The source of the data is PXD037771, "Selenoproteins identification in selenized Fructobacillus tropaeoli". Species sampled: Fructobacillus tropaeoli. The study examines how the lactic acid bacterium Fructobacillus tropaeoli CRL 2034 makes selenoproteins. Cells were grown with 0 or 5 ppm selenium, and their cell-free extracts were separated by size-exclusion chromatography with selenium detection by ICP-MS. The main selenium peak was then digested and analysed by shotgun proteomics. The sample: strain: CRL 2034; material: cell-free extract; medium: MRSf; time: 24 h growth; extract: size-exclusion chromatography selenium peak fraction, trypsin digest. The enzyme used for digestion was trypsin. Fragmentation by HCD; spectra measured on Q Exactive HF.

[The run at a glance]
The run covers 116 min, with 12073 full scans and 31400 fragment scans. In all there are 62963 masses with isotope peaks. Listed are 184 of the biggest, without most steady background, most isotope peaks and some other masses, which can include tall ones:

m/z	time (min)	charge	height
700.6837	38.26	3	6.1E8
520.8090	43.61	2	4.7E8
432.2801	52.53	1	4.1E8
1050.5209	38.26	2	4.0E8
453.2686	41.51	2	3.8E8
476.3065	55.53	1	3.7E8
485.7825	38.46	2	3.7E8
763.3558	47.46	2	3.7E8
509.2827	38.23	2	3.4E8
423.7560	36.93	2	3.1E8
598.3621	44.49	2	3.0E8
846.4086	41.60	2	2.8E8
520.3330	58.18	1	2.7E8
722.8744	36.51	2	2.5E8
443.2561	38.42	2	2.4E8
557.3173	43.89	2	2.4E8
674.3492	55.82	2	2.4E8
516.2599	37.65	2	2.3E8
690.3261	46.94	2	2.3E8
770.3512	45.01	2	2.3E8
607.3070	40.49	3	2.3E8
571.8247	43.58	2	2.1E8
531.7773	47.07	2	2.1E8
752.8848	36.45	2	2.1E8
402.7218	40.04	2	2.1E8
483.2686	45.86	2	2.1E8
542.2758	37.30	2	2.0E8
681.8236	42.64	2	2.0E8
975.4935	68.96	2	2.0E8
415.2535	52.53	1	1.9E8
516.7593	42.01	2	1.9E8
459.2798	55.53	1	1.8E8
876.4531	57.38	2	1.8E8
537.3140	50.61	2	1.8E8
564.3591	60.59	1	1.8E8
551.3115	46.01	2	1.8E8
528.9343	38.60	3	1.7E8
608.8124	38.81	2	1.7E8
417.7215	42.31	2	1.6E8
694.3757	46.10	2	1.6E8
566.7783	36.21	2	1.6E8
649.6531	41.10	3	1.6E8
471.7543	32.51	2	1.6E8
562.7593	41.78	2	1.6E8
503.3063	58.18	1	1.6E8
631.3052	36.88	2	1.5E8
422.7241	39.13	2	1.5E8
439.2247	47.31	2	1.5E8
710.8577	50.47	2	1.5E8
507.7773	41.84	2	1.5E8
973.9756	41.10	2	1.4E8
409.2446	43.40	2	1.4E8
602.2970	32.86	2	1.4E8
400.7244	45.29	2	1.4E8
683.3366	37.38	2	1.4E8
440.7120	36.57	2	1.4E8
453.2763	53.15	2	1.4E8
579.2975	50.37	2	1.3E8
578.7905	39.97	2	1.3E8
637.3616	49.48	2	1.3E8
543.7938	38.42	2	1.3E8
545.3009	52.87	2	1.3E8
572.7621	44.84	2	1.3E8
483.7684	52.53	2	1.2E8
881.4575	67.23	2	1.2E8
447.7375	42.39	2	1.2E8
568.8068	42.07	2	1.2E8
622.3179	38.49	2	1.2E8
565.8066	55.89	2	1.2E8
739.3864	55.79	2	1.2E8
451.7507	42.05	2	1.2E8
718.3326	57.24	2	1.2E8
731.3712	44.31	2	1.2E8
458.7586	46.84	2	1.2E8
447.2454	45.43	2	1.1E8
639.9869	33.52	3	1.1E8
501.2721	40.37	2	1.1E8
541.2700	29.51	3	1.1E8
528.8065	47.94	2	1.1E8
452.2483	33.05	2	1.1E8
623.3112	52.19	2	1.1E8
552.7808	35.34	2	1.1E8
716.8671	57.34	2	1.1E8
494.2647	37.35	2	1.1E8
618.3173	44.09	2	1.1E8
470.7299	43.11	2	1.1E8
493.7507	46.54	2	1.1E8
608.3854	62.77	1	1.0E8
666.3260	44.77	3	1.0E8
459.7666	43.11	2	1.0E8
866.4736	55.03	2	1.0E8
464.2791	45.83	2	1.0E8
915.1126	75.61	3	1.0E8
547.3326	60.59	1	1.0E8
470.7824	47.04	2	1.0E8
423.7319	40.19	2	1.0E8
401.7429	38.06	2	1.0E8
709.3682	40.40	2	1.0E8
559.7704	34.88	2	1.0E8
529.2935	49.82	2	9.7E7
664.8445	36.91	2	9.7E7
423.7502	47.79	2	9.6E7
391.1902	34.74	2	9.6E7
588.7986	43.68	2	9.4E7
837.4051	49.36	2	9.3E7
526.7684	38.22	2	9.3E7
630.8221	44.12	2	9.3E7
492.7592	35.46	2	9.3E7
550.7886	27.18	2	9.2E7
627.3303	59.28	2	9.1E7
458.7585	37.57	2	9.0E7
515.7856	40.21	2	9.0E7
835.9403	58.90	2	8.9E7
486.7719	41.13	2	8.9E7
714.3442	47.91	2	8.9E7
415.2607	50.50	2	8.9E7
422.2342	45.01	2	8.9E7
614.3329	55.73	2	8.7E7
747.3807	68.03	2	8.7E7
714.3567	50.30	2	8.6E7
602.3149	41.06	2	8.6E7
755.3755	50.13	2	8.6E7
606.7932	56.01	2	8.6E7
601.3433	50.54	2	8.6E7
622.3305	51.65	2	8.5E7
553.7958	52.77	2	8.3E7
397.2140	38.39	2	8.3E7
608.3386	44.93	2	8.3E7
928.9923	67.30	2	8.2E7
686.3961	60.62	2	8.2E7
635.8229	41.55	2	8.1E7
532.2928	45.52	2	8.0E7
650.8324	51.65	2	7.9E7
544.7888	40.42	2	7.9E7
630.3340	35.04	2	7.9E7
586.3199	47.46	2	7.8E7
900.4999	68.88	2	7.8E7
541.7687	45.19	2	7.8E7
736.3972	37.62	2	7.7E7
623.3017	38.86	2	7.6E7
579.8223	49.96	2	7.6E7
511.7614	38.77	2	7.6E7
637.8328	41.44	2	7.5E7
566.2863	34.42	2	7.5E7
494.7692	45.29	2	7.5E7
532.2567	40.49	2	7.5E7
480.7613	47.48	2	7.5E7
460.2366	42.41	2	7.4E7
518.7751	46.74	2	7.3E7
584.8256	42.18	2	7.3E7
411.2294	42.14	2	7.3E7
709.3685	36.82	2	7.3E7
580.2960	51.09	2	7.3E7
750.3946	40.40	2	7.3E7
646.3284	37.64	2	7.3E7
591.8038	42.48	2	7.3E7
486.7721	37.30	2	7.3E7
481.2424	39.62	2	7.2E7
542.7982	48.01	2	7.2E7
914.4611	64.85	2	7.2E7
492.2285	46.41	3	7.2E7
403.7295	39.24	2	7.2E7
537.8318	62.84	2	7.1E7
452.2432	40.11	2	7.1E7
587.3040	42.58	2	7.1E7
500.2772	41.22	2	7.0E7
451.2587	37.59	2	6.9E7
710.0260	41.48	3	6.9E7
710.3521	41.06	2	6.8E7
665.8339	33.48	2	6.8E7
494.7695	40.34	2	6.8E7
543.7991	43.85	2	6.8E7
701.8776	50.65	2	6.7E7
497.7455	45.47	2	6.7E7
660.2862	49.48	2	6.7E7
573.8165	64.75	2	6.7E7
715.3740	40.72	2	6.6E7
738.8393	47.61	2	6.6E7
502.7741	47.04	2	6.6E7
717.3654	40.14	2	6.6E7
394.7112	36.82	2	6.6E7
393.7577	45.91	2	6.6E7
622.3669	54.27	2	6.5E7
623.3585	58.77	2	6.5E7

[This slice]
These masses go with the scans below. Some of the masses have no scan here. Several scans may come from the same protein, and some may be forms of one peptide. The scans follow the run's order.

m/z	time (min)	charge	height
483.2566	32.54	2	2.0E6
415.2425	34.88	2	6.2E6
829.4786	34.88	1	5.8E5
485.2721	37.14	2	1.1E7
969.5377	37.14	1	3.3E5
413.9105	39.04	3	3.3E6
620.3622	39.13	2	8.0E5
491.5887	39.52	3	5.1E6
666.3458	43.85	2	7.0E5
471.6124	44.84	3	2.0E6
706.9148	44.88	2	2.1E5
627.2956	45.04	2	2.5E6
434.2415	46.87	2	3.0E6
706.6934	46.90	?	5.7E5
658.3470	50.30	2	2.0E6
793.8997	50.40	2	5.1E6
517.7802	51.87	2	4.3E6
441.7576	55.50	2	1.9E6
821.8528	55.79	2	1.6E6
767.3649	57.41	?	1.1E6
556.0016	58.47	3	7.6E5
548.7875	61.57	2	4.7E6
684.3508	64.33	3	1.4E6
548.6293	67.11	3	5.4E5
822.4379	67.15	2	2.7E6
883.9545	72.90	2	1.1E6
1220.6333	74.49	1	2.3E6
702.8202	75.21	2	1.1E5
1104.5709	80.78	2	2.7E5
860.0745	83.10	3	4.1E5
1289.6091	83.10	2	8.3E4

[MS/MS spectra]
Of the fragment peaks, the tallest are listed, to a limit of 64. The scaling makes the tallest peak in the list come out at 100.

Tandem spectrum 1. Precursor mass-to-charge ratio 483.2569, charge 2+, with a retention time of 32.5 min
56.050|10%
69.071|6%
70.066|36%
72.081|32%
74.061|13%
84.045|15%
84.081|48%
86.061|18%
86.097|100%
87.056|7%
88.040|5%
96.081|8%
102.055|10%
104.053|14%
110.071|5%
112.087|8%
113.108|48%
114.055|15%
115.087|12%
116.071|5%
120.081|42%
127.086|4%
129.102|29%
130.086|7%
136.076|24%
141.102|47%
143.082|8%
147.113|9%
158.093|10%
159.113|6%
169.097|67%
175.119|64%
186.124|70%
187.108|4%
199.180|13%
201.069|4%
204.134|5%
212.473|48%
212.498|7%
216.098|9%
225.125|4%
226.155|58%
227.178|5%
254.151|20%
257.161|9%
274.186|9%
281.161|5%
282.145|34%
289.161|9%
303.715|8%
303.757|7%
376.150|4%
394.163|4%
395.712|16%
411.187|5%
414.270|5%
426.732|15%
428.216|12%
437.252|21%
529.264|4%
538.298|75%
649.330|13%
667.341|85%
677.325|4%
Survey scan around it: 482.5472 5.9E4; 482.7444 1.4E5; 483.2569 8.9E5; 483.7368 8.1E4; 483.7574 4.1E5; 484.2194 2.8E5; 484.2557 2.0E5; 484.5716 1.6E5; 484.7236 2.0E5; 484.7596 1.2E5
Labelled peaks: immonium V (72.081), immonium T (74.061), immonium E-H2O (84.045), immonium L/I (86.097), immonium N (87.056), immonium E (102.055), immonium R-NH3 (112.087), immonium Y (136.076), y1-NH3 (158.093), y1 (175.119), b3-H2O (281.161), b3-NH3 (282.145), b4-NH3 (411.187), b4 (428.216), y3 (437.252), b5 (529.264), y4 (538.298), y5-H2O (649.330), y5 (667.341)
Candidates:
* AINETVYR (confidence 0.65)
Source protein: L-asparagine transporter or related permease (AnsP) (R53137_KAKDMLNK_01153, A0ABN9YVR5), if the peptide is right

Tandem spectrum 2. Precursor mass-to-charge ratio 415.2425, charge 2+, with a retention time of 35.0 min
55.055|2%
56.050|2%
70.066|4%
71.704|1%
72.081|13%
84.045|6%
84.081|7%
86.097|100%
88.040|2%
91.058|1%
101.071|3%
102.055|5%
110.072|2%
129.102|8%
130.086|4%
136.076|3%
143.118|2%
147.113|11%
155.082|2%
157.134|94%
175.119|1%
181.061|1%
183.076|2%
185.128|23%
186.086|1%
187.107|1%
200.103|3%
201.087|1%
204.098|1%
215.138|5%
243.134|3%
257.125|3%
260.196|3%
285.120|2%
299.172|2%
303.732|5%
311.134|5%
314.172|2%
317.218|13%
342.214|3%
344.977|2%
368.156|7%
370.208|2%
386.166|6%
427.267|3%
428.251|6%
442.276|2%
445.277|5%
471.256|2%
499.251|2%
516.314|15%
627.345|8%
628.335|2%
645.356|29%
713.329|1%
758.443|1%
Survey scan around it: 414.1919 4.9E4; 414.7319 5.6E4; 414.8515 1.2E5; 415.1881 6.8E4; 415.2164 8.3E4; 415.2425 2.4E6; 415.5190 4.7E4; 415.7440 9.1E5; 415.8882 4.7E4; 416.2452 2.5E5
Labelled peaks: immonium E-H2O (84.045), immonium K-NH3 (84.081), immonium L/I (86.097), immonium Q (101.071), immonium E (102.055), y1-H2O (129.102), y1-NH3 (130.086), y1 (147.113), a2 (157.134), int. EA-H2O (183.076), b2 (185.128), int. QG (186.086), int. AQ (200.103), int. EA (201.087), int. LE-CO (215.138), int. LE (243.134), int. AQG (257.125), y2 (260.196), int. QGI (299.172), b3 (314.172), y3 (317.218), int. AQGI (370.208), int. EAQG (386.166), y4-H2O (427.267), y4-NH3 (428.251), y4 (445.277), y5 (516.314), y6-H2O (627.345), y6-NH3 (628.335), y6 (645.356), y7 (758.443)
Candidates:
* ALEAQGIK (confidence 0.99)
Source protein: Phosphoglucosamine mutase (glmM, A0A3F3H258)

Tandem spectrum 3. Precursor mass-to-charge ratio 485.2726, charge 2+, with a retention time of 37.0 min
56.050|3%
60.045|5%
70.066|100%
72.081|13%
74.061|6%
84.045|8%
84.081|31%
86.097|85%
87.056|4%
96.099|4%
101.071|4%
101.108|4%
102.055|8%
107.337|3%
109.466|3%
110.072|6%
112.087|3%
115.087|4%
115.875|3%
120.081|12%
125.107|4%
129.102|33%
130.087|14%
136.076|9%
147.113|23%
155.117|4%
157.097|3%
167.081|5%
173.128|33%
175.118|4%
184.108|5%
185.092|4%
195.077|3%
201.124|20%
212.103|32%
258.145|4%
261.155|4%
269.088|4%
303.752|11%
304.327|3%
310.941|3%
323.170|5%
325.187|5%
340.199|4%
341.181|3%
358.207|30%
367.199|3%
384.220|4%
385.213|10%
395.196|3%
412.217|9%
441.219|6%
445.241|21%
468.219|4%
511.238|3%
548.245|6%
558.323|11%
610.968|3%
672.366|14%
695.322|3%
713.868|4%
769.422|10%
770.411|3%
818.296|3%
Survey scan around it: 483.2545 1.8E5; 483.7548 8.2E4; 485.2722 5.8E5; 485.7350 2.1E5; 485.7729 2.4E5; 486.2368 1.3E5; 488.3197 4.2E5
Labelled peaks: immonium S (60.045), immonium P (70.066), immonium K-NH3 (84.081), immonium L/I (86.097), immonium N (87.056), immonium K (101.108), y1-H2O (129.102), y1-NH3 (130.087), y1 (147.113), int. SP-CO (157.097), int. SP-H2O (167.081), a2 (173.128), int. PN-CO (184.108), int. SP (185.092), b2 (201.124), int. PN (212.103), y2 (261.155), int. PNL (325.187), y3-H2O (340.199), y3-NH3 (341.181), y3 (358.207), a4 (384.220), y7^2 (385.213), b4-NH3 (395.196), b4 (412.217), y4 (445.241), y5 (558.323), y6 (672.366), y7 (769.422)
Candidates:
* LSPNLSPNK (confidence 0.99)
Source protein: Phosphatidate cytidylyltransferase (FTRO_0021580, A0A3F3HDA6)

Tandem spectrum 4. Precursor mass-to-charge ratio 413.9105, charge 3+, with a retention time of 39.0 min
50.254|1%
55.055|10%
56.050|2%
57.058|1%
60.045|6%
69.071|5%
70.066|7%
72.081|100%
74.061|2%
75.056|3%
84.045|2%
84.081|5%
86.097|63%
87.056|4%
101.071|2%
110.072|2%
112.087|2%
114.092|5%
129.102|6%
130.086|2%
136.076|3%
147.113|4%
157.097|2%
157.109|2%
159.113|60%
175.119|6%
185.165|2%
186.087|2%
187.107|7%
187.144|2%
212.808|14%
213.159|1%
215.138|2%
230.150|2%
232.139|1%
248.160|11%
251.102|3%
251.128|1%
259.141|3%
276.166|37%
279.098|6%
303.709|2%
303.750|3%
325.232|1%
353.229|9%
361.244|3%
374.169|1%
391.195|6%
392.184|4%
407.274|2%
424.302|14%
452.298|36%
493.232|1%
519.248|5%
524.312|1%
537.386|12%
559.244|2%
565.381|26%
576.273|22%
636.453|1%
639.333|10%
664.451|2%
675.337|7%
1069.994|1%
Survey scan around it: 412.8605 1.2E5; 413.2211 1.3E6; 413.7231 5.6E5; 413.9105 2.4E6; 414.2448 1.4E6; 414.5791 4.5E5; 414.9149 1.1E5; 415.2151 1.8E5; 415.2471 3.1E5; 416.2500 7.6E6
Labelled peaks: immonium P (70.066), immonium V (72.081), immonium T (74.061), immonium Q-NH3 (84.045), immonium L/I (86.097), immonium Q (101.071), immonium R-NH3 (112.087), int. VG-CO (129.102), int. VG (157.097), y1-H2O (157.109), y1 (175.119), int. VI-CO (185.165), int. GQ (186.087), int. VI (213.159), y2-NH3 (259.141), y2 (276.166), a3 (325.232), b3 (353.229), b7^2 (361.244), y3-NH3 (374.169), y3 (391.195), a4 (424.302), b4 (452.298), y4 (519.248), a5 (537.386), y5-NH3 (559.244), b5 (565.381), y5 (576.273), a6 (636.453), b6 (664.451), y6 (675.337)
Candidates:
* RPVVIVGQDTR (confidence 0.99)
Source protein: Phosphoglucosamine mutase (glmM, A0A3F3H258)

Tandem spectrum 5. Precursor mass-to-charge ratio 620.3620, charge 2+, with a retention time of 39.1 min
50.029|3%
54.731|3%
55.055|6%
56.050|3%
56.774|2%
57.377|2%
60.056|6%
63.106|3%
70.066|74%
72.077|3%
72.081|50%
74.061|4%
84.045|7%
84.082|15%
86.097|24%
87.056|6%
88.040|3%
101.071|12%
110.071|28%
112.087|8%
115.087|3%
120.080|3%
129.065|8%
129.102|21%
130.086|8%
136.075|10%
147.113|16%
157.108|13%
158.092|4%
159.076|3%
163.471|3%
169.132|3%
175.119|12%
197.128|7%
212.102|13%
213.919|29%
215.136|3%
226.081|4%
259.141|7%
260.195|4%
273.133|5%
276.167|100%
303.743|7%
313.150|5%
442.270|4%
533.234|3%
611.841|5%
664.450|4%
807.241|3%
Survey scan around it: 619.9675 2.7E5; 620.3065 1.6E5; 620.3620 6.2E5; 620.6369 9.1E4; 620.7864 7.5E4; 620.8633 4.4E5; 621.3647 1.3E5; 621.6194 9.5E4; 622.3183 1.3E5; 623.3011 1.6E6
The same neutral mass as scan 4, in a different charge state and at about the same time. The peaks in common include that scan's b6, y1 and y2.
Labelled peaks: immonium P (70.066), immonium V (72.081), immonium T (74.061), immonium Q-NH3 (84.045), immonium L/I (86.097), immonium D (88.040), immonium Q (101.071), immonium R-NH3 (112.087), y1-H2O (157.108), y1-NH3 (158.092), int. PV-CO (169.132), y1 (175.119), int. PV (197.128), y2-NH3 (259.141), y2 (276.167), precursor-NH3^2 (611.841), b6 (664.450)
Candidates:
* RPVVIVGQDTR (confidence 0.90)
Source protein: Phosphoglucosamine mutase (glmM, A0A3F3H258)

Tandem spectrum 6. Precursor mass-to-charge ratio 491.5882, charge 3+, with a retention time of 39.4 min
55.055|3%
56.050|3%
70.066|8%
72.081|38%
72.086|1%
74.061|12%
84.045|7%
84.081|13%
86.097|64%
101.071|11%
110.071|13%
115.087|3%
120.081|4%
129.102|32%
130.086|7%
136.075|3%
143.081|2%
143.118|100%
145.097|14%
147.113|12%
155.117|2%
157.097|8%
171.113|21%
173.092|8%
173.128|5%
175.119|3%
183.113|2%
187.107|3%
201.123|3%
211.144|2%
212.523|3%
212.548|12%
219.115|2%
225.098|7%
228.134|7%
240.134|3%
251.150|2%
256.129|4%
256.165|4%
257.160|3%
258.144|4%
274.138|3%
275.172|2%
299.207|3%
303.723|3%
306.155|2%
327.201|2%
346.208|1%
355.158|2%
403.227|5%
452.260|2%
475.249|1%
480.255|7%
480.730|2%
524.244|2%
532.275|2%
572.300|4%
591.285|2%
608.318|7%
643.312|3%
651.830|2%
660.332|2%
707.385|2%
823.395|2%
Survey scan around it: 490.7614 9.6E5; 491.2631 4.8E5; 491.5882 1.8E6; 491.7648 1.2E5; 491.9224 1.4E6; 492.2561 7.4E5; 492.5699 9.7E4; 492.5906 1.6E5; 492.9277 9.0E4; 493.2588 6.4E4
Labelled peaks: immonium V (72.081), y1^2 (74.061), immonium E-H2O (84.045), immonium K-NH3 (84.081), immonium L/I (86.097), immonium Q (101.071), immonium H (110.071), y1-H2O (129.102), y1-NH3 (130.086), immonium Y (136.075), a2 (143.118), y1 (147.113), int. GV (157.097), b2 (171.113), int. VS (187.107), int. SH (225.098), b3 (228.134), int. GVV (256.165), y2-H2O (257.160), y2-NH3 (258.144), y2 (275.172), a4 (299.207), b4 (327.201), y3 (346.208), y4 (403.227), y8^2 (480.730), y9^2 (524.244), y5 (532.275), b12-NH3^2 (591.285), y6-NH3 (643.312), y12^2 (651.830), y6 (660.332), y7 (823.395)
Candidates:
* GLGVVSHYQEGAQK (confidence 0.99)
Source protein: Phosphoglucosamine mutase (glmM, A0A3F3H258)
Further peaks fit a co-eluting peptide: TATVQSAFR (2+, m/z 490.76): b2 (173.092), y1 (175.119), b3 (274.138), y4 (480.255), y5 (608.318), y6 (707.385)

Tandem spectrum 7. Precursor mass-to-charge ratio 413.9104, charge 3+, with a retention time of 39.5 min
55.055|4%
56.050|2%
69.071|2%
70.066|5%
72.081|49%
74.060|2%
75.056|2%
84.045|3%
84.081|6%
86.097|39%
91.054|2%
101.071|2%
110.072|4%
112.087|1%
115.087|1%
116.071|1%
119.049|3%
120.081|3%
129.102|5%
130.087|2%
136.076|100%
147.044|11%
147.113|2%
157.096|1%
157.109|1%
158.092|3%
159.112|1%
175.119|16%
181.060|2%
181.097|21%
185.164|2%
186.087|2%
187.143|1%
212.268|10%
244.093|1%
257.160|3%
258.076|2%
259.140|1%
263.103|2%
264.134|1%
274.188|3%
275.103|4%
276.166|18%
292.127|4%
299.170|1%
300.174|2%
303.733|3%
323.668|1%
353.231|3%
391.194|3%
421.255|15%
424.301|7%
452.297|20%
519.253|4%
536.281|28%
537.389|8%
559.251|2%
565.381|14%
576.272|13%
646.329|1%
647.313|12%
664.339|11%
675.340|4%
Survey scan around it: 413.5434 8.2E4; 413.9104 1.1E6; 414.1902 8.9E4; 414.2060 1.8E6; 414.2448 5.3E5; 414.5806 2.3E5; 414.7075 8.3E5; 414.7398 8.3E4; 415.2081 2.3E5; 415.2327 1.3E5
Same precursor as scan 4 and at about the same time. The peaks in common include scan 4's b4, b5, y1, y2, y3, y4, y5 and y6.
Labelled peaks: immonium P (70.066), immonium V (72.081), immonium T (74.060), immonium Q-NH3 (84.045), immonium L/I (86.097), immonium Q (101.071), immonium R-NH3 (112.087), y1-H2O (157.109), y1-NH3 (158.092), y1 (175.119), y2-NH3 (259.140), b5-H2O^2 (274.188), y2 (276.166), b3 (353.231), y3 (391.194), a4 (424.301), b4 (452.297), y4 (519.253), a5 (537.389), y5-NH3 (559.251), b5 (565.381), y5 (576.272), y6 (675.340)
Candidates:
* RPVVIVGQDTR (confidence 0.99)
Source protein: Phosphoglucosamine mutase (glmM, A0A3F3H258)

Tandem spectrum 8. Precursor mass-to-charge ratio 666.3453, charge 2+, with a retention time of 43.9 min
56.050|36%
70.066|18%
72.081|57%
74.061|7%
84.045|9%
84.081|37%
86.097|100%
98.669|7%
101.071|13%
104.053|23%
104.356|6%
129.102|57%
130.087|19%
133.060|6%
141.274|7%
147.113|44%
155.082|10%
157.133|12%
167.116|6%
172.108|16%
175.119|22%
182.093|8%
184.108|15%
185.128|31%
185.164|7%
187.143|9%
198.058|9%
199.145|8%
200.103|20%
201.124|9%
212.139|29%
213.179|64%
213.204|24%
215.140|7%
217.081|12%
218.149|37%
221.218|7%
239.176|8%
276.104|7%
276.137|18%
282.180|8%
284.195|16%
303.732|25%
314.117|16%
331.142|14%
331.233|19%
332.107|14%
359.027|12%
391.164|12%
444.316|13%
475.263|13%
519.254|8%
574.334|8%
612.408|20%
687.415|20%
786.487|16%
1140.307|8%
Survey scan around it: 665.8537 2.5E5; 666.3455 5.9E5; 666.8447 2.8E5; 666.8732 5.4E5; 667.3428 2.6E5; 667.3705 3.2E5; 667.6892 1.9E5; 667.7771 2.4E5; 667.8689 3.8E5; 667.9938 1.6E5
Labelled peaks: immonium P (70.066), immonium Q-NH3 (84.045), immonium K-NH3 (84.081), immonium L/I (86.097), a1 (101.071), immonium M (104.053), y1-H2O (129.102), y1-NH3 (130.087), y1 (147.113), a2 (172.108), b2-H2O (182.093), b2 (200.103), y2-NH3 (201.124), y2 (218.149), int. PAL (282.180), b3-NH3 (314.117), b3 (331.142), y3 (331.233), y4 (444.316), y6 (612.408)
Candidates:
* QAMM(ox)QNPALLAK (confidence 0.99)
Source protein: Phosphoglucosamine mutase (glmM, A0A3F3H258)

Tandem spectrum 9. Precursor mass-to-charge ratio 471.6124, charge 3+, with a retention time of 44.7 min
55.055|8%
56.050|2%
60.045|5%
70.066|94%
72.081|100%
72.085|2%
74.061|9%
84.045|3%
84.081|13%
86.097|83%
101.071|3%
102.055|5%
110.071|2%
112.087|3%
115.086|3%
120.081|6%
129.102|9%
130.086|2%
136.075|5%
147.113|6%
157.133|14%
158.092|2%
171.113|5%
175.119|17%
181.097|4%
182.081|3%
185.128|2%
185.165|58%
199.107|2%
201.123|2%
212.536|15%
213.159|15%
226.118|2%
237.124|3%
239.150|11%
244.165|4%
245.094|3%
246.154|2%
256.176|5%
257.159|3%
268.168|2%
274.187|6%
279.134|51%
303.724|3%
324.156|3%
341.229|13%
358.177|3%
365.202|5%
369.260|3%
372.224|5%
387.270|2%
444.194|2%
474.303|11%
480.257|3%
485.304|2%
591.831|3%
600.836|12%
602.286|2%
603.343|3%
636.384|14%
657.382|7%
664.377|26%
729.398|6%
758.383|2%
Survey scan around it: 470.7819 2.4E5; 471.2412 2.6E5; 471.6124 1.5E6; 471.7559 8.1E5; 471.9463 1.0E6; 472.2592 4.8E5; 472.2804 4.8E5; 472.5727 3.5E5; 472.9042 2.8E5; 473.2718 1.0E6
Labelled peaks: immonium S (60.045), immonium P (70.066), immonium V (72.081), immonium T (74.061), immonium E-H2O (84.045), immonium L/I (86.097), immonium E (102.055), immonium R-NH3 (112.087), y1-NH3 (158.092), y1 (175.119), a2 (185.165), int. SI (201.123), b2 (213.159), y2-H2O (256.176), y2-NH3 (257.159), y2 (274.187), y3-H2O (369.260), y3 (387.270), y4 (474.303), y11-H2O^2 (591.831), y11^2 (600.836), y5 (603.343), y12^2 (657.382)
Candidates:
* VLVRPSGTESIVR (confidence 0.99)
Source protein: Phosphoglucosamine mutase (glmM, A0A3F3H258)

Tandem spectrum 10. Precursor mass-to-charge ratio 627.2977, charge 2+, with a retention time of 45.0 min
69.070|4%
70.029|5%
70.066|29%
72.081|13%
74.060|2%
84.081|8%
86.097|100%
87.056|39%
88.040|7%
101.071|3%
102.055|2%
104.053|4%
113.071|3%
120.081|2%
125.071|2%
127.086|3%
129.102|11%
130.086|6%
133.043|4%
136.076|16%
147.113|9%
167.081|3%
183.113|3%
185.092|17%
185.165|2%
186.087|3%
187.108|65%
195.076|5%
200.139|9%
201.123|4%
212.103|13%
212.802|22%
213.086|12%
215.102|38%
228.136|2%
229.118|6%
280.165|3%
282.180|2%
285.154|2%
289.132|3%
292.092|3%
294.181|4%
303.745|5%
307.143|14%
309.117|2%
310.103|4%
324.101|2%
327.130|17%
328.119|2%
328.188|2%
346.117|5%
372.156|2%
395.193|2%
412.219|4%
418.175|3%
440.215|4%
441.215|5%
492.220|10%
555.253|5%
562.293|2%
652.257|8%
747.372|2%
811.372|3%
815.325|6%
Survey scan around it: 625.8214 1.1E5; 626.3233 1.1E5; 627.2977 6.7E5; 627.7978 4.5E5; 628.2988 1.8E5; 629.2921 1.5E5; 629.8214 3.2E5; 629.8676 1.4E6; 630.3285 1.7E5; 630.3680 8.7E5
Labelled peaks: -
Candidates: no peptide assigned

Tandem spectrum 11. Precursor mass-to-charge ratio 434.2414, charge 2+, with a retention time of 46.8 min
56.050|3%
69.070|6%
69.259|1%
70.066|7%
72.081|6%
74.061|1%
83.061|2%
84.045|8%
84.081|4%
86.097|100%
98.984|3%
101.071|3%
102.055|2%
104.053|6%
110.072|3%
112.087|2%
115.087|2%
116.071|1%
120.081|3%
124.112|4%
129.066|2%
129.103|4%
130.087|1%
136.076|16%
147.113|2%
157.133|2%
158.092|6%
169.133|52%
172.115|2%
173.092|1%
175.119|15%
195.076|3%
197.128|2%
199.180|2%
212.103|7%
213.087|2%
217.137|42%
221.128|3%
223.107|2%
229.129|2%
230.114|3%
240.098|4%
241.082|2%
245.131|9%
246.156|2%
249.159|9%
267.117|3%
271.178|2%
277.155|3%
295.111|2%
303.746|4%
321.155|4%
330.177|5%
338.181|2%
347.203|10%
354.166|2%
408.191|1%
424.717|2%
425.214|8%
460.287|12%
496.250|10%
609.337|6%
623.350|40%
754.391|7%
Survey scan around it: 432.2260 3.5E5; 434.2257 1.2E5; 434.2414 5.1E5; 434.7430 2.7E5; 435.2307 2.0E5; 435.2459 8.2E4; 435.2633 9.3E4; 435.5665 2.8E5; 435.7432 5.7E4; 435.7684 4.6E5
Labelled peaks: immonium T (74.061), immonium L/I (86.097), immonium M (104.053), immonium R-NH3 (112.087), immonium Y (136.076), y1-NH3 (158.092), int. TA (173.092), y1 (175.119), a2 (217.137), y2-NH3 (229.129), b2 (245.131), y2 (246.156), int. YI-CO (249.159), int. MY-CO (267.117), int. YI (277.155), int. MY (295.111), y3-NH3 (330.177), y3 (347.203), b3 (408.191), y4 (460.287), y5 (623.350), y6 (754.391)
Candidates:
* IMYITAR (confidence 0.99)
Source protein: Phosphoglucosamine mutase (glmM, A0A3F3H258)

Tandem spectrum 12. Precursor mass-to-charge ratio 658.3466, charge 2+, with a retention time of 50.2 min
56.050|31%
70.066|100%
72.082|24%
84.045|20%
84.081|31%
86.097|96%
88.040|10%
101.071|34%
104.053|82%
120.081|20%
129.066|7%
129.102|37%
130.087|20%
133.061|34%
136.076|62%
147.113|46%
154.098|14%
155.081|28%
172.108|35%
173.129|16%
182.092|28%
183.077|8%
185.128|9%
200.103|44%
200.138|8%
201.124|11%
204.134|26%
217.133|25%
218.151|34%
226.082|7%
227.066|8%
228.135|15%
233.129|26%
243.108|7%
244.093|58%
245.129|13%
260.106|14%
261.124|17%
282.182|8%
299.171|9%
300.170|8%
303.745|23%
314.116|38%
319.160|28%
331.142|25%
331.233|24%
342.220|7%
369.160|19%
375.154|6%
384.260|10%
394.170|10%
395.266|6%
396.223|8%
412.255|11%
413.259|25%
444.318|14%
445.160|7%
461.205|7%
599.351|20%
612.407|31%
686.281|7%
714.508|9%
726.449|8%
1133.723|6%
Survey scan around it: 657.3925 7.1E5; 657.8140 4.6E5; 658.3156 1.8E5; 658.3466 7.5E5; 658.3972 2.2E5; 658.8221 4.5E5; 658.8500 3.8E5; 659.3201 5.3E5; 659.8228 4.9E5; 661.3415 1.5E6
Relative to scan 8, the neutral mass is about 16.00 Da lighter. The peaks in common include that scan's b2, b3, y1, y2, y3, y4 and y6.
Labelled peaks: immonium P (70.066), immonium Q-NH3 (84.045), immonium K-NH3 (84.081), immonium L/I (86.097), a1 (101.071), immonium M (104.053), y1-H2O (129.102), y1-NH3 (130.087), y1 (147.113), a2 (172.108), b2-H2O (182.092), b2-NH3 (183.077), int. AL (185.128), b2 (200.103), y2-H2O (200.138), y2-NH3 (201.124), y2 (218.151), int. QN (243.108), int. MQ (260.106), int. PAL (282.182), b3-NH3 (314.116), b3 (331.142), y3 (331.233), int. PALL (395.266), int. NPAL (396.223), y4 (444.318), b4-NH3 (445.160), y6 (612.407), b6-H2O (686.281), y7 (726.449)
Candidates:
* QAMMQNPALLAK (confidence 0.99)
Source protein: Phosphoglucosamine mutase (glmM, A0A3F3H258)

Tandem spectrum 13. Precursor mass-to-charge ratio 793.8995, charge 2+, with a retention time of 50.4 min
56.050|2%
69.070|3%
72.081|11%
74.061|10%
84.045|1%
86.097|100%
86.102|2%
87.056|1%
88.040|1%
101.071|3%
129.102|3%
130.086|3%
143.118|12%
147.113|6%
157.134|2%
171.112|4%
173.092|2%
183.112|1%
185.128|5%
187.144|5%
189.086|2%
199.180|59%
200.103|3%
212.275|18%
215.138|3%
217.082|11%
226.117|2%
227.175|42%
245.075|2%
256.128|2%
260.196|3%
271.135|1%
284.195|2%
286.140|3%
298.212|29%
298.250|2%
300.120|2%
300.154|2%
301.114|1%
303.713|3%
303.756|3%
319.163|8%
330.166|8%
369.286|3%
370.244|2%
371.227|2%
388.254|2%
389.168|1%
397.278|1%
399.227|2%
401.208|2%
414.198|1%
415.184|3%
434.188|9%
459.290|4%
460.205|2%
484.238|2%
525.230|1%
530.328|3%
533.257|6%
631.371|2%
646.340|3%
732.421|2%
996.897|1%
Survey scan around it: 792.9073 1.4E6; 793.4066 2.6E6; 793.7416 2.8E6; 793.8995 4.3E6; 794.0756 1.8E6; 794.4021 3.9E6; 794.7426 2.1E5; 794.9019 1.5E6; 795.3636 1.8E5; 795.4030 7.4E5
Labelled peaks: immonium V (72.081), immonium E-H2O (84.045), immonium L/I (86.097), immonium N (87.056), immonium D (88.040), y1-H2O (129.102), y1-NH3 (130.086), int. AV-CO (143.118), y1 (147.113), int. IA-CO (157.134), int. AV (171.112), int. IA (185.128), a2 (199.180), int. DE-CO (217.082), b2 (227.175), int. DE (245.075), int. IAV (284.195), int. AVD (286.140), b3 (298.212), int. GEI (300.154), int. ENG (301.114), y3 (319.163), a4 (369.286), b4 (397.278), int. IAVD (399.227), int. NGEI (414.198), int. AVDE (415.184), y4 (434.188), y5 (533.257), y6 (646.340)
Candidates:
* LIAVDENGEIVDGDK (confidence 0.99)
Source protein: Phosphoglucosamine mutase (glmM, A0A3F3H258)

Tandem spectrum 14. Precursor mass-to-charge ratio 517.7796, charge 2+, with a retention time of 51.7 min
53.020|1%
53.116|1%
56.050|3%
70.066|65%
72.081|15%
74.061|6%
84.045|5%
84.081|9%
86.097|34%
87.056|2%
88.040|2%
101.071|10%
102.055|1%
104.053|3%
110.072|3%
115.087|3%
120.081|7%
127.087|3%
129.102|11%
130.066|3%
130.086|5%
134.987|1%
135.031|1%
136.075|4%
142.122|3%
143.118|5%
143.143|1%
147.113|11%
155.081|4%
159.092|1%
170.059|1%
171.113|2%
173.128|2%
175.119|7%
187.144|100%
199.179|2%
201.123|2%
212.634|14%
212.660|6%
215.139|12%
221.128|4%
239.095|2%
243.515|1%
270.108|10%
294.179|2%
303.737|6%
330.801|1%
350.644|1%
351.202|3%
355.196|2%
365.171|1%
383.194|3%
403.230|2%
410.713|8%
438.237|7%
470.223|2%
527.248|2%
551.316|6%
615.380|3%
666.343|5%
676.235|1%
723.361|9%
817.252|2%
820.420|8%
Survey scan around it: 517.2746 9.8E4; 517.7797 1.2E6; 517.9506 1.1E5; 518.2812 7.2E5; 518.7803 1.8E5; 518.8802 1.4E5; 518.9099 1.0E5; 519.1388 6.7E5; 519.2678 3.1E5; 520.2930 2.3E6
Labelled peaks: immonium P (70.066), a1 (74.061), immonium K-NH3 (84.081), immonium L/I (86.097), immonium D (88.040), immonium F (120.081), int. PG-CO (127.087), y1-H2O (129.102), y1-NH3 (130.086), y1 (147.113), int. PG (155.081), int. LS-CO (173.128), a2 (187.144), int. LS (201.123), b2 (215.139), int. PGD (270.108), y2 (294.179), y3 (351.202), int. IPGD (383.194), y8^2 (410.713), y4 (438.237), int. PGDLS (470.223), int. PGDLSG (527.248), y5 (551.316), y6 (666.343), y7 (723.361), y8 (820.420)
Candidates:
* TIPGDLSGFK (confidence 0.99)
Source protein: Phosphoglucosamine mutase (glmM, A0A3F3H258)

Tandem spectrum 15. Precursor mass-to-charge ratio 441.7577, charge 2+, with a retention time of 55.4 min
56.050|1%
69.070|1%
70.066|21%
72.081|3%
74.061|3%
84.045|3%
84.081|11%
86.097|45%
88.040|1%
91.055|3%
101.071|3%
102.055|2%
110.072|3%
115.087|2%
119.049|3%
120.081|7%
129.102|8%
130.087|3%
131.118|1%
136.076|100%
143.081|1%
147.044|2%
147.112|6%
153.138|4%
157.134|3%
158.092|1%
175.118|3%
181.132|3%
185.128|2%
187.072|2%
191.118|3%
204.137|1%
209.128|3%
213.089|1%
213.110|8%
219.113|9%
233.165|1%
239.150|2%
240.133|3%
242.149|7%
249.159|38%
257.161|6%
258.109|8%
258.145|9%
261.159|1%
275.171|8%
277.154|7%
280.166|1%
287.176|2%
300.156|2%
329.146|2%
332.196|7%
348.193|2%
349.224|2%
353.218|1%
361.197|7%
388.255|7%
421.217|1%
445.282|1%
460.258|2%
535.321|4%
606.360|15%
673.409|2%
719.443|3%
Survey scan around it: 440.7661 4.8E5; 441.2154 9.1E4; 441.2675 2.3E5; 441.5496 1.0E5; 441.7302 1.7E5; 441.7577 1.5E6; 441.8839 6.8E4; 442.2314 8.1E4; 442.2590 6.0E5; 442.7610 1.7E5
Labelled peaks: immonium Q-NH3 (84.045), immonium K-NH3 (84.081), immonium L/I (86.097), immonium Q (101.071), immonium F (120.081), y1-H2O (129.102), y1-NH3 (130.087), immonium Y (136.076), y1 (147.112), int. LA-CO (157.134), int. LA (185.128), int. AF-CO (191.118), int. AF (219.113), int. FL-CO (233.165), int. LQ (242.149), a2 (249.159), y2-H2O (257.161), y2-NH3 (258.145), int. FL (261.159), y2 (275.171), b2 (277.154), int. LAF (332.196), b3 (348.193), y3 (388.255), int. LAFL (445.282), y4 (535.321), y5 (606.360), y6 (719.443)
Candidates:
* YLAFLQK (confidence 0.99)
Source protein: Phosphoglucosamine mutase (glmM, A0A3F3H258)

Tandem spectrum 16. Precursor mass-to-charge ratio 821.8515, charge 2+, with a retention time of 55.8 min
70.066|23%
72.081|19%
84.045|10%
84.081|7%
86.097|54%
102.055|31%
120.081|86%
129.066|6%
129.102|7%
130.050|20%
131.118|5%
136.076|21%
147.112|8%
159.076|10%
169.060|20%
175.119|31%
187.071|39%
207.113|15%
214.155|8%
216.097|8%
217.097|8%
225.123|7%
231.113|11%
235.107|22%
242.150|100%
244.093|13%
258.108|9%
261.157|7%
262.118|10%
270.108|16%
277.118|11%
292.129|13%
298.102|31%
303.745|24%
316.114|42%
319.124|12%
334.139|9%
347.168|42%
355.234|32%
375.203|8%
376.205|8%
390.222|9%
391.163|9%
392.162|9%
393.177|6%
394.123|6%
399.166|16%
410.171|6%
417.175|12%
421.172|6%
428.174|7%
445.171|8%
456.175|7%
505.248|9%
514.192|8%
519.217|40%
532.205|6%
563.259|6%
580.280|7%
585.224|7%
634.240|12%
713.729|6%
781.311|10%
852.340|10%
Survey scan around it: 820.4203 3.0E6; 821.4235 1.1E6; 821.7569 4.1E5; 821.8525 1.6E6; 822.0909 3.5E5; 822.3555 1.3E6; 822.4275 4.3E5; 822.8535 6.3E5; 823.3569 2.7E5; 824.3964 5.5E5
Labelled peaks: immonium E-H2O (84.045), immonium L/I (86.097), a1 (102.055), immonium F (120.081), int. AG (129.066), a2 (159.076), b2-H2O (169.060), y1 (175.119), b2 (187.071), int. FS-CO (207.113), int. SAG (216.097), int. FS-H2O (217.097), int. FS (235.107), int. AGL (242.150), int. EF (277.118), b3-H2O (298.102), b3 (316.114), int. GEF (334.139), y3 (347.168), int. AFDG (391.163), int. GEFS (421.172), b4-H2O (445.171), y5 (519.217), b5-H2O (532.205), y6 (634.240), y7 (781.311), y8 (852.340)
Candidates:
* EGEFSAGLAFDGDGDR (confidence 0.99)
Source protein: Phosphoglucosamine mutase (glmM, A0A3F3H258)

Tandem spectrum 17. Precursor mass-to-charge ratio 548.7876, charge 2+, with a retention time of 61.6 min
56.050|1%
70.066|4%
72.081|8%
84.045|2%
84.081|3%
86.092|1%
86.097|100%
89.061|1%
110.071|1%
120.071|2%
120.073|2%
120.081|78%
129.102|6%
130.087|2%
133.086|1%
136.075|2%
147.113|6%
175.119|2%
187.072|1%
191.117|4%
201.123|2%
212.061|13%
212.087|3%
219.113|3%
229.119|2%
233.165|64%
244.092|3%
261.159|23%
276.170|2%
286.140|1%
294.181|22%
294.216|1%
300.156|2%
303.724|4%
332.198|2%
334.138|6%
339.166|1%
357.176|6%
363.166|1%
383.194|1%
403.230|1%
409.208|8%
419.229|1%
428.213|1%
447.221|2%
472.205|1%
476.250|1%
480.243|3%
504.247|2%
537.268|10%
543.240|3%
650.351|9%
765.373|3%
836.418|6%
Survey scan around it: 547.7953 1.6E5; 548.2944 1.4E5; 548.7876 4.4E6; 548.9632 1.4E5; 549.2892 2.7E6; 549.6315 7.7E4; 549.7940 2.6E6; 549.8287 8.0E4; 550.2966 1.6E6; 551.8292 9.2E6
Labelled peaks: immonium K-NH3 (84.081), immonium L/I (86.097), immonium F (120.081), y1-H2O (129.102), y1-NH3 (130.087), y1 (147.113), int. AD (187.072), int. FA-CO (191.117), int. DL-CO (201.123), int. FA (219.113), int. DL (229.119), a2 (233.165), int. GAD (244.092), b2 (261.159), y2-H2O (276.170), int. DLG (286.140), y2 (294.181), int. ADL (300.156), b3 (332.198), int. FAD (334.138), int. ADLG (357.176), y7^2 (383.194), y3 (409.208), a4 (419.229), b4 (447.221), y4 (480.243), y5 (537.268), y6 (650.351), y7 (765.373), y8 (836.418)
Candidates:
* LFADLGADFK (confidence 0.99)
Source protein: Phosphoglucosamine mutase (glmM, A0A3F3H258)

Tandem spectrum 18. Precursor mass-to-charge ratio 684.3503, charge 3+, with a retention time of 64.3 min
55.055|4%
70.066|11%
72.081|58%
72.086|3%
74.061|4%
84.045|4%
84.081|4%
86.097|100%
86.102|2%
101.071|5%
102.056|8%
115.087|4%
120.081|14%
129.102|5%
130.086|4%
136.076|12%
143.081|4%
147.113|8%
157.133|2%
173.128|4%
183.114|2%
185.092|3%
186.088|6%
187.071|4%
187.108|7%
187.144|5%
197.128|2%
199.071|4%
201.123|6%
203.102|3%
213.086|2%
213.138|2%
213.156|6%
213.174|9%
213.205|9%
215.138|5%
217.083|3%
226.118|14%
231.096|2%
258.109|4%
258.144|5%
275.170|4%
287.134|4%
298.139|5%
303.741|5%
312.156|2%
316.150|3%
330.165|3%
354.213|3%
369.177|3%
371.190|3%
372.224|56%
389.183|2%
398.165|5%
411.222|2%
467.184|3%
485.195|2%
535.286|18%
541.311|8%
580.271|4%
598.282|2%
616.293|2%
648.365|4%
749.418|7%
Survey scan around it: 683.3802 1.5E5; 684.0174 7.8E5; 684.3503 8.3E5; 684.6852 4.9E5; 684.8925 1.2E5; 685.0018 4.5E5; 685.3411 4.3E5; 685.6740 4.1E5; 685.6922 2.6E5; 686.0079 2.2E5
Labelled peaks: immonium P (70.066), immonium V (72.081), y1^2 (74.061), immonium E-H2O (84.045), immonium K-NH3 (84.081), immonium L/I (86.097), immonium Q (101.071), a1 (102.056), int. AA-CO (115.087), y1-H2O (129.102), y1-NH3 (130.086), immonium Y (136.076), int. AA (143.081), y1 (147.113), int. SL-CO (173.128), int. SL-H2O (183.114), int. GQ (186.088), int. AD (187.071), int. TL-CO (187.144), int. TL-H2O (197.128), int. SE-H2O (199.071), int. SL (201.123), a2 (203.102), b2-H2O (213.086), int. TL (215.138), int. SE (217.083), int. PQ (226.118), b2 (231.096), int. AAD (258.109), y2-NH3 (258.144), y2 (275.170), int. TGQ (287.134), int. DVT-H2O (298.139), int. LSE-H2O (312.156), int. DVT (316.150), int. LSE (330.165), y3-H2O (354.213), int. LAAD (371.190), y3 (372.224), int. YPQ (389.183), b4-H2O (398.165), b5-H2O (485.195), y4 (535.286), b6-H2O (598.282), b6 (616.293), y5 (648.365), y6 (749.418)
Candidates:
* ETGQSLSELAADVTLYPQK selected as M+1 (confidence 0.90)
Source protein: Phosphoglucosamine mutase (glmM, A0A3F3H258)

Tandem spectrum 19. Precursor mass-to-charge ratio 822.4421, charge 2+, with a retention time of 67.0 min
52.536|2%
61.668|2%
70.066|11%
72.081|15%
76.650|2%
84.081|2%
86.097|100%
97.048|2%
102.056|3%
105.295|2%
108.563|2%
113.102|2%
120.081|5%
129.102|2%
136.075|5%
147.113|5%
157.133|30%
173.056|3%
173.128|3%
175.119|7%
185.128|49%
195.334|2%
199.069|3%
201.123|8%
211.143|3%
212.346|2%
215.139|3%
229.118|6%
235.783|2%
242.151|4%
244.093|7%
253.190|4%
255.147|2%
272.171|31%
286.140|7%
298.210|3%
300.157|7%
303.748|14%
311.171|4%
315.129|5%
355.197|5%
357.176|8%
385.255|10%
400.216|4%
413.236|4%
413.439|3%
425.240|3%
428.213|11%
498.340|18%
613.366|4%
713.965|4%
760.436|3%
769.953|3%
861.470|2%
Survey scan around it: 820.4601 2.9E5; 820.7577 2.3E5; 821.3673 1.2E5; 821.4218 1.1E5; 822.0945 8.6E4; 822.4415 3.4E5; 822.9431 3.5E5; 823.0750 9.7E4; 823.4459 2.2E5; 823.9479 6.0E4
Labelled peaks: immonium P (70.066), immonium L/I (86.097), immonium F (120.081), a2 (157.133), int. DG (173.056), y1 (175.119), b2 (185.128), int. LD-CO (201.123), int. LP (211.143), int. LD (229.118), int. DGA (244.093), y2-NH3 (255.147), y2 (272.171), int. LDG (286.140), b3 (298.210), int. ALD (300.157), int. ALDG (357.176), y3 (385.255), b4 (413.236), y4 (498.340), y5 (613.366), y6 (760.436)
Candidates:
* LALDGANGATFDLLPR (confidence 0.99)
Source protein: Phosphoglucosamine mutase (glmM, A0A3F3H258)

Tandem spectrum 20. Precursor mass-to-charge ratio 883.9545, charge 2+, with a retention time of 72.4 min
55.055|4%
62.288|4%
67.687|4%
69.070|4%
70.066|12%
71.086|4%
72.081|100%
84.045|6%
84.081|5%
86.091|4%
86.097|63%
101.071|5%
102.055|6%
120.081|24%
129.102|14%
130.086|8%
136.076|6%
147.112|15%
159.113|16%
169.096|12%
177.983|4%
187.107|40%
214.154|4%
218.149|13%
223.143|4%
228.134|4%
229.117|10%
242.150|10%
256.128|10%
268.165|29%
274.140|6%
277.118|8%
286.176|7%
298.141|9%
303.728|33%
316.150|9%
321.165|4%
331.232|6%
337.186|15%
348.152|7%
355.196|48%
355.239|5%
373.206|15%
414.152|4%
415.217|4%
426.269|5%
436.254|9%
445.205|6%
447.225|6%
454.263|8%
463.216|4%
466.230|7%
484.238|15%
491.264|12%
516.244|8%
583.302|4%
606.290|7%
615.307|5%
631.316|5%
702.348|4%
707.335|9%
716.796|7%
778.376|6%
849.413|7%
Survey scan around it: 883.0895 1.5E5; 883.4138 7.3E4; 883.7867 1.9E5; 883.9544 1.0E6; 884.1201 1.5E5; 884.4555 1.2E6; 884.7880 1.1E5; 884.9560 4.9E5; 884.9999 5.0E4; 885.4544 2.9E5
Labelled peaks: -
Candidates: not identified

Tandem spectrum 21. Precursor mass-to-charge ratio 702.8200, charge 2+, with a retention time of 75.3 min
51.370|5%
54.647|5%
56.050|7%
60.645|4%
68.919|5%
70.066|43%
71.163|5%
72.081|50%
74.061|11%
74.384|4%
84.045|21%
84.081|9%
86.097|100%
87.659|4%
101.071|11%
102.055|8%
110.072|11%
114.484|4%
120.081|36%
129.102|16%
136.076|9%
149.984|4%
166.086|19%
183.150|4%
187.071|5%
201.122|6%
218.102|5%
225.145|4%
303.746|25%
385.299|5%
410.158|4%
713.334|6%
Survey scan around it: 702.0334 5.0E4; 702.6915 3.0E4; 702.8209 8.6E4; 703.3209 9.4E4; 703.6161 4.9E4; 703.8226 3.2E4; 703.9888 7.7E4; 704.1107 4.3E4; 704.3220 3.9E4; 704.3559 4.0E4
Labelled peaks: -
Candidates: unknown

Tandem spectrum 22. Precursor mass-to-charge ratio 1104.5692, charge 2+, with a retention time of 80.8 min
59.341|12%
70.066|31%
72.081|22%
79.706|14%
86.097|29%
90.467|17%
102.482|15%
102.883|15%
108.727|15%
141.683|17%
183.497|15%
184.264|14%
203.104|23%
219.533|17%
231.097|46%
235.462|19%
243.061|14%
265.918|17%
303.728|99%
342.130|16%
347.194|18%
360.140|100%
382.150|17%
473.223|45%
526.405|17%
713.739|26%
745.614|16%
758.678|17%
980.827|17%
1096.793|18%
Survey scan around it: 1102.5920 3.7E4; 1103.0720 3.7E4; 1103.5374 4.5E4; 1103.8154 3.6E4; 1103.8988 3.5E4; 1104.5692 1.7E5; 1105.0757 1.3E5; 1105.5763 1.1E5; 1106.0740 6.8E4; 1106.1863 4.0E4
Labelled peaks: immonium V (72.081), immonium L/I (86.097), a2 (203.104), b2 (231.097), b3-H2O (342.130), y3 (347.194), b3 (360.140), b4 (473.223)
Candidates:
* TEELVSAYVDSIVQVVEAEK (confidence 0.60)
Source protein: Phosphoglucosamine mutase (glmM, A0A3F3H258), if the peptide is right

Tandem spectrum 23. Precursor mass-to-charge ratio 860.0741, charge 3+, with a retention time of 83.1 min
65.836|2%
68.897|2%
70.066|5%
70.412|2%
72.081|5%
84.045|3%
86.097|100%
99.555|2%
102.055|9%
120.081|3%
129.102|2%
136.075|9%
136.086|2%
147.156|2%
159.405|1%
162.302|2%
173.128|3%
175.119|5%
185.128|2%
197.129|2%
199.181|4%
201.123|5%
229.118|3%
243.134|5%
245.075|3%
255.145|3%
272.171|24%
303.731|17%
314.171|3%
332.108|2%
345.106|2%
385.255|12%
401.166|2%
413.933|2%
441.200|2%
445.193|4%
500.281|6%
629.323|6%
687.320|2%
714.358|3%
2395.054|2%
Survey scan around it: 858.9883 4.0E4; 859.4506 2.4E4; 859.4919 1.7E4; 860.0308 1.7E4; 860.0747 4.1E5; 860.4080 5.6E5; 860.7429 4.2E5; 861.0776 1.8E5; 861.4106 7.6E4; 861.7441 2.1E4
Labelled peaks: immonium P (70.066), immonium E-H2O (84.045), immonium L/I (86.097), immonium E (102.055), immonium Y (136.075), a2 (173.128), y1 (175.119), int. AL (185.128), b2 (201.123), int. LD (229.118), int. EL (243.134), int. DE (245.075), y2-NH3 (255.145), y2 (272.171), int. IEA (314.171), int. SDE (332.108), int. DGDG (345.106), y3 (385.255), int. LDGD (401.166), b4 (445.193), y4 (500.281), y5 (629.323), b6 (687.320)
Candidates:
* LSDELESEIEALLDGDGYEDLPR (confidence 0.90)
Source protein: Phosphoglucosamine mutase (glmM, A0A3F3H258)

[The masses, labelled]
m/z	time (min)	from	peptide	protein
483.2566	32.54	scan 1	AINETVYR (uncertain)	L-asparagine transporter or related permease (AnsP) (A0ABN9YVR5), if the peptide is right
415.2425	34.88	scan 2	ALEAQGIK	glmM
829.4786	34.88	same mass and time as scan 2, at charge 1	ALEAQGIK	glmM
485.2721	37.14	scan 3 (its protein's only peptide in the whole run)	LSPNLSPNK	Phosphatidate cytidylyltransferase (A0A3F3HDA6) (rests on one peptide)
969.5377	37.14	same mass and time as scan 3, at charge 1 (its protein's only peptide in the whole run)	LSPNLSPNK	Phosphatidate cytidylyltransferase (A0A3F3HDA6) (rests on one peptide)
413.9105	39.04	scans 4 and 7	RPVVIVGQDTR	glmM
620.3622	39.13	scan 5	RPVVIVGQDTR	glmM
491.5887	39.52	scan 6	GLGVVSHYQEGAQK	glmM
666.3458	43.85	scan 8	QAMM(ox)QNPALLAK	glmM
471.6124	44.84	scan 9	VLVRPSGTESIVR	glmM
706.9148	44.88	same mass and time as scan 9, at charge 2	VLVRPSGTESIVR	glmM
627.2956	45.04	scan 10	not assigned	-
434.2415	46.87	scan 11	IMYITAR	glmM
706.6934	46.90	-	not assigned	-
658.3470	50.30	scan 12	QAMMQNPALLAK	glmM
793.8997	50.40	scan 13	LIAVDENGEIVDGDK	glmM
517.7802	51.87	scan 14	TIPGDLSGFK	glmM
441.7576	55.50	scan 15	YLAFLQK	glmM
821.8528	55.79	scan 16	EGEFSAGLAFDGDGDR	glmM
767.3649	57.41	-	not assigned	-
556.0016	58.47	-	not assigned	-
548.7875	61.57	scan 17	LFADLGADFK	glmM
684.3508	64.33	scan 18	ETGQSLSELAADVTLYPQK selected as M+1	glmM
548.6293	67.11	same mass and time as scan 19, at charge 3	LALDGANGATFDLLPR	glmM
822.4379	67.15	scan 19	LALDGANGATFDLLPR	glmM
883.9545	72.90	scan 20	not assigned	-
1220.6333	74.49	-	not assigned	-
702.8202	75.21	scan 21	not assigned	-
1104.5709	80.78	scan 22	TEELVSAYVDSIVQVVEAEK (uncertain)	glmM, if the peptide is right
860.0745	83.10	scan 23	LSDELESEIEALLDGDGYEDLPR	glmM
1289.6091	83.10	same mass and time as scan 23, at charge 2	LSDELESEIEALLDGDGYEDLPR	glmM

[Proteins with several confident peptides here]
- Scans 2, 4, 5, 6, 7, 8, 9, 11, 12, 13, 14, 15, 16, 17, 18, 19 and 23: 14 peptides of Phosphoglucosamine mutase (glmM, A0A3F3H258). These scans cover residues 48-58, 127-149, 154-210, 239-276, 302-309, 363-381, 391-402 and 416-428 of its 454 residues. Scan 22 may belong here too.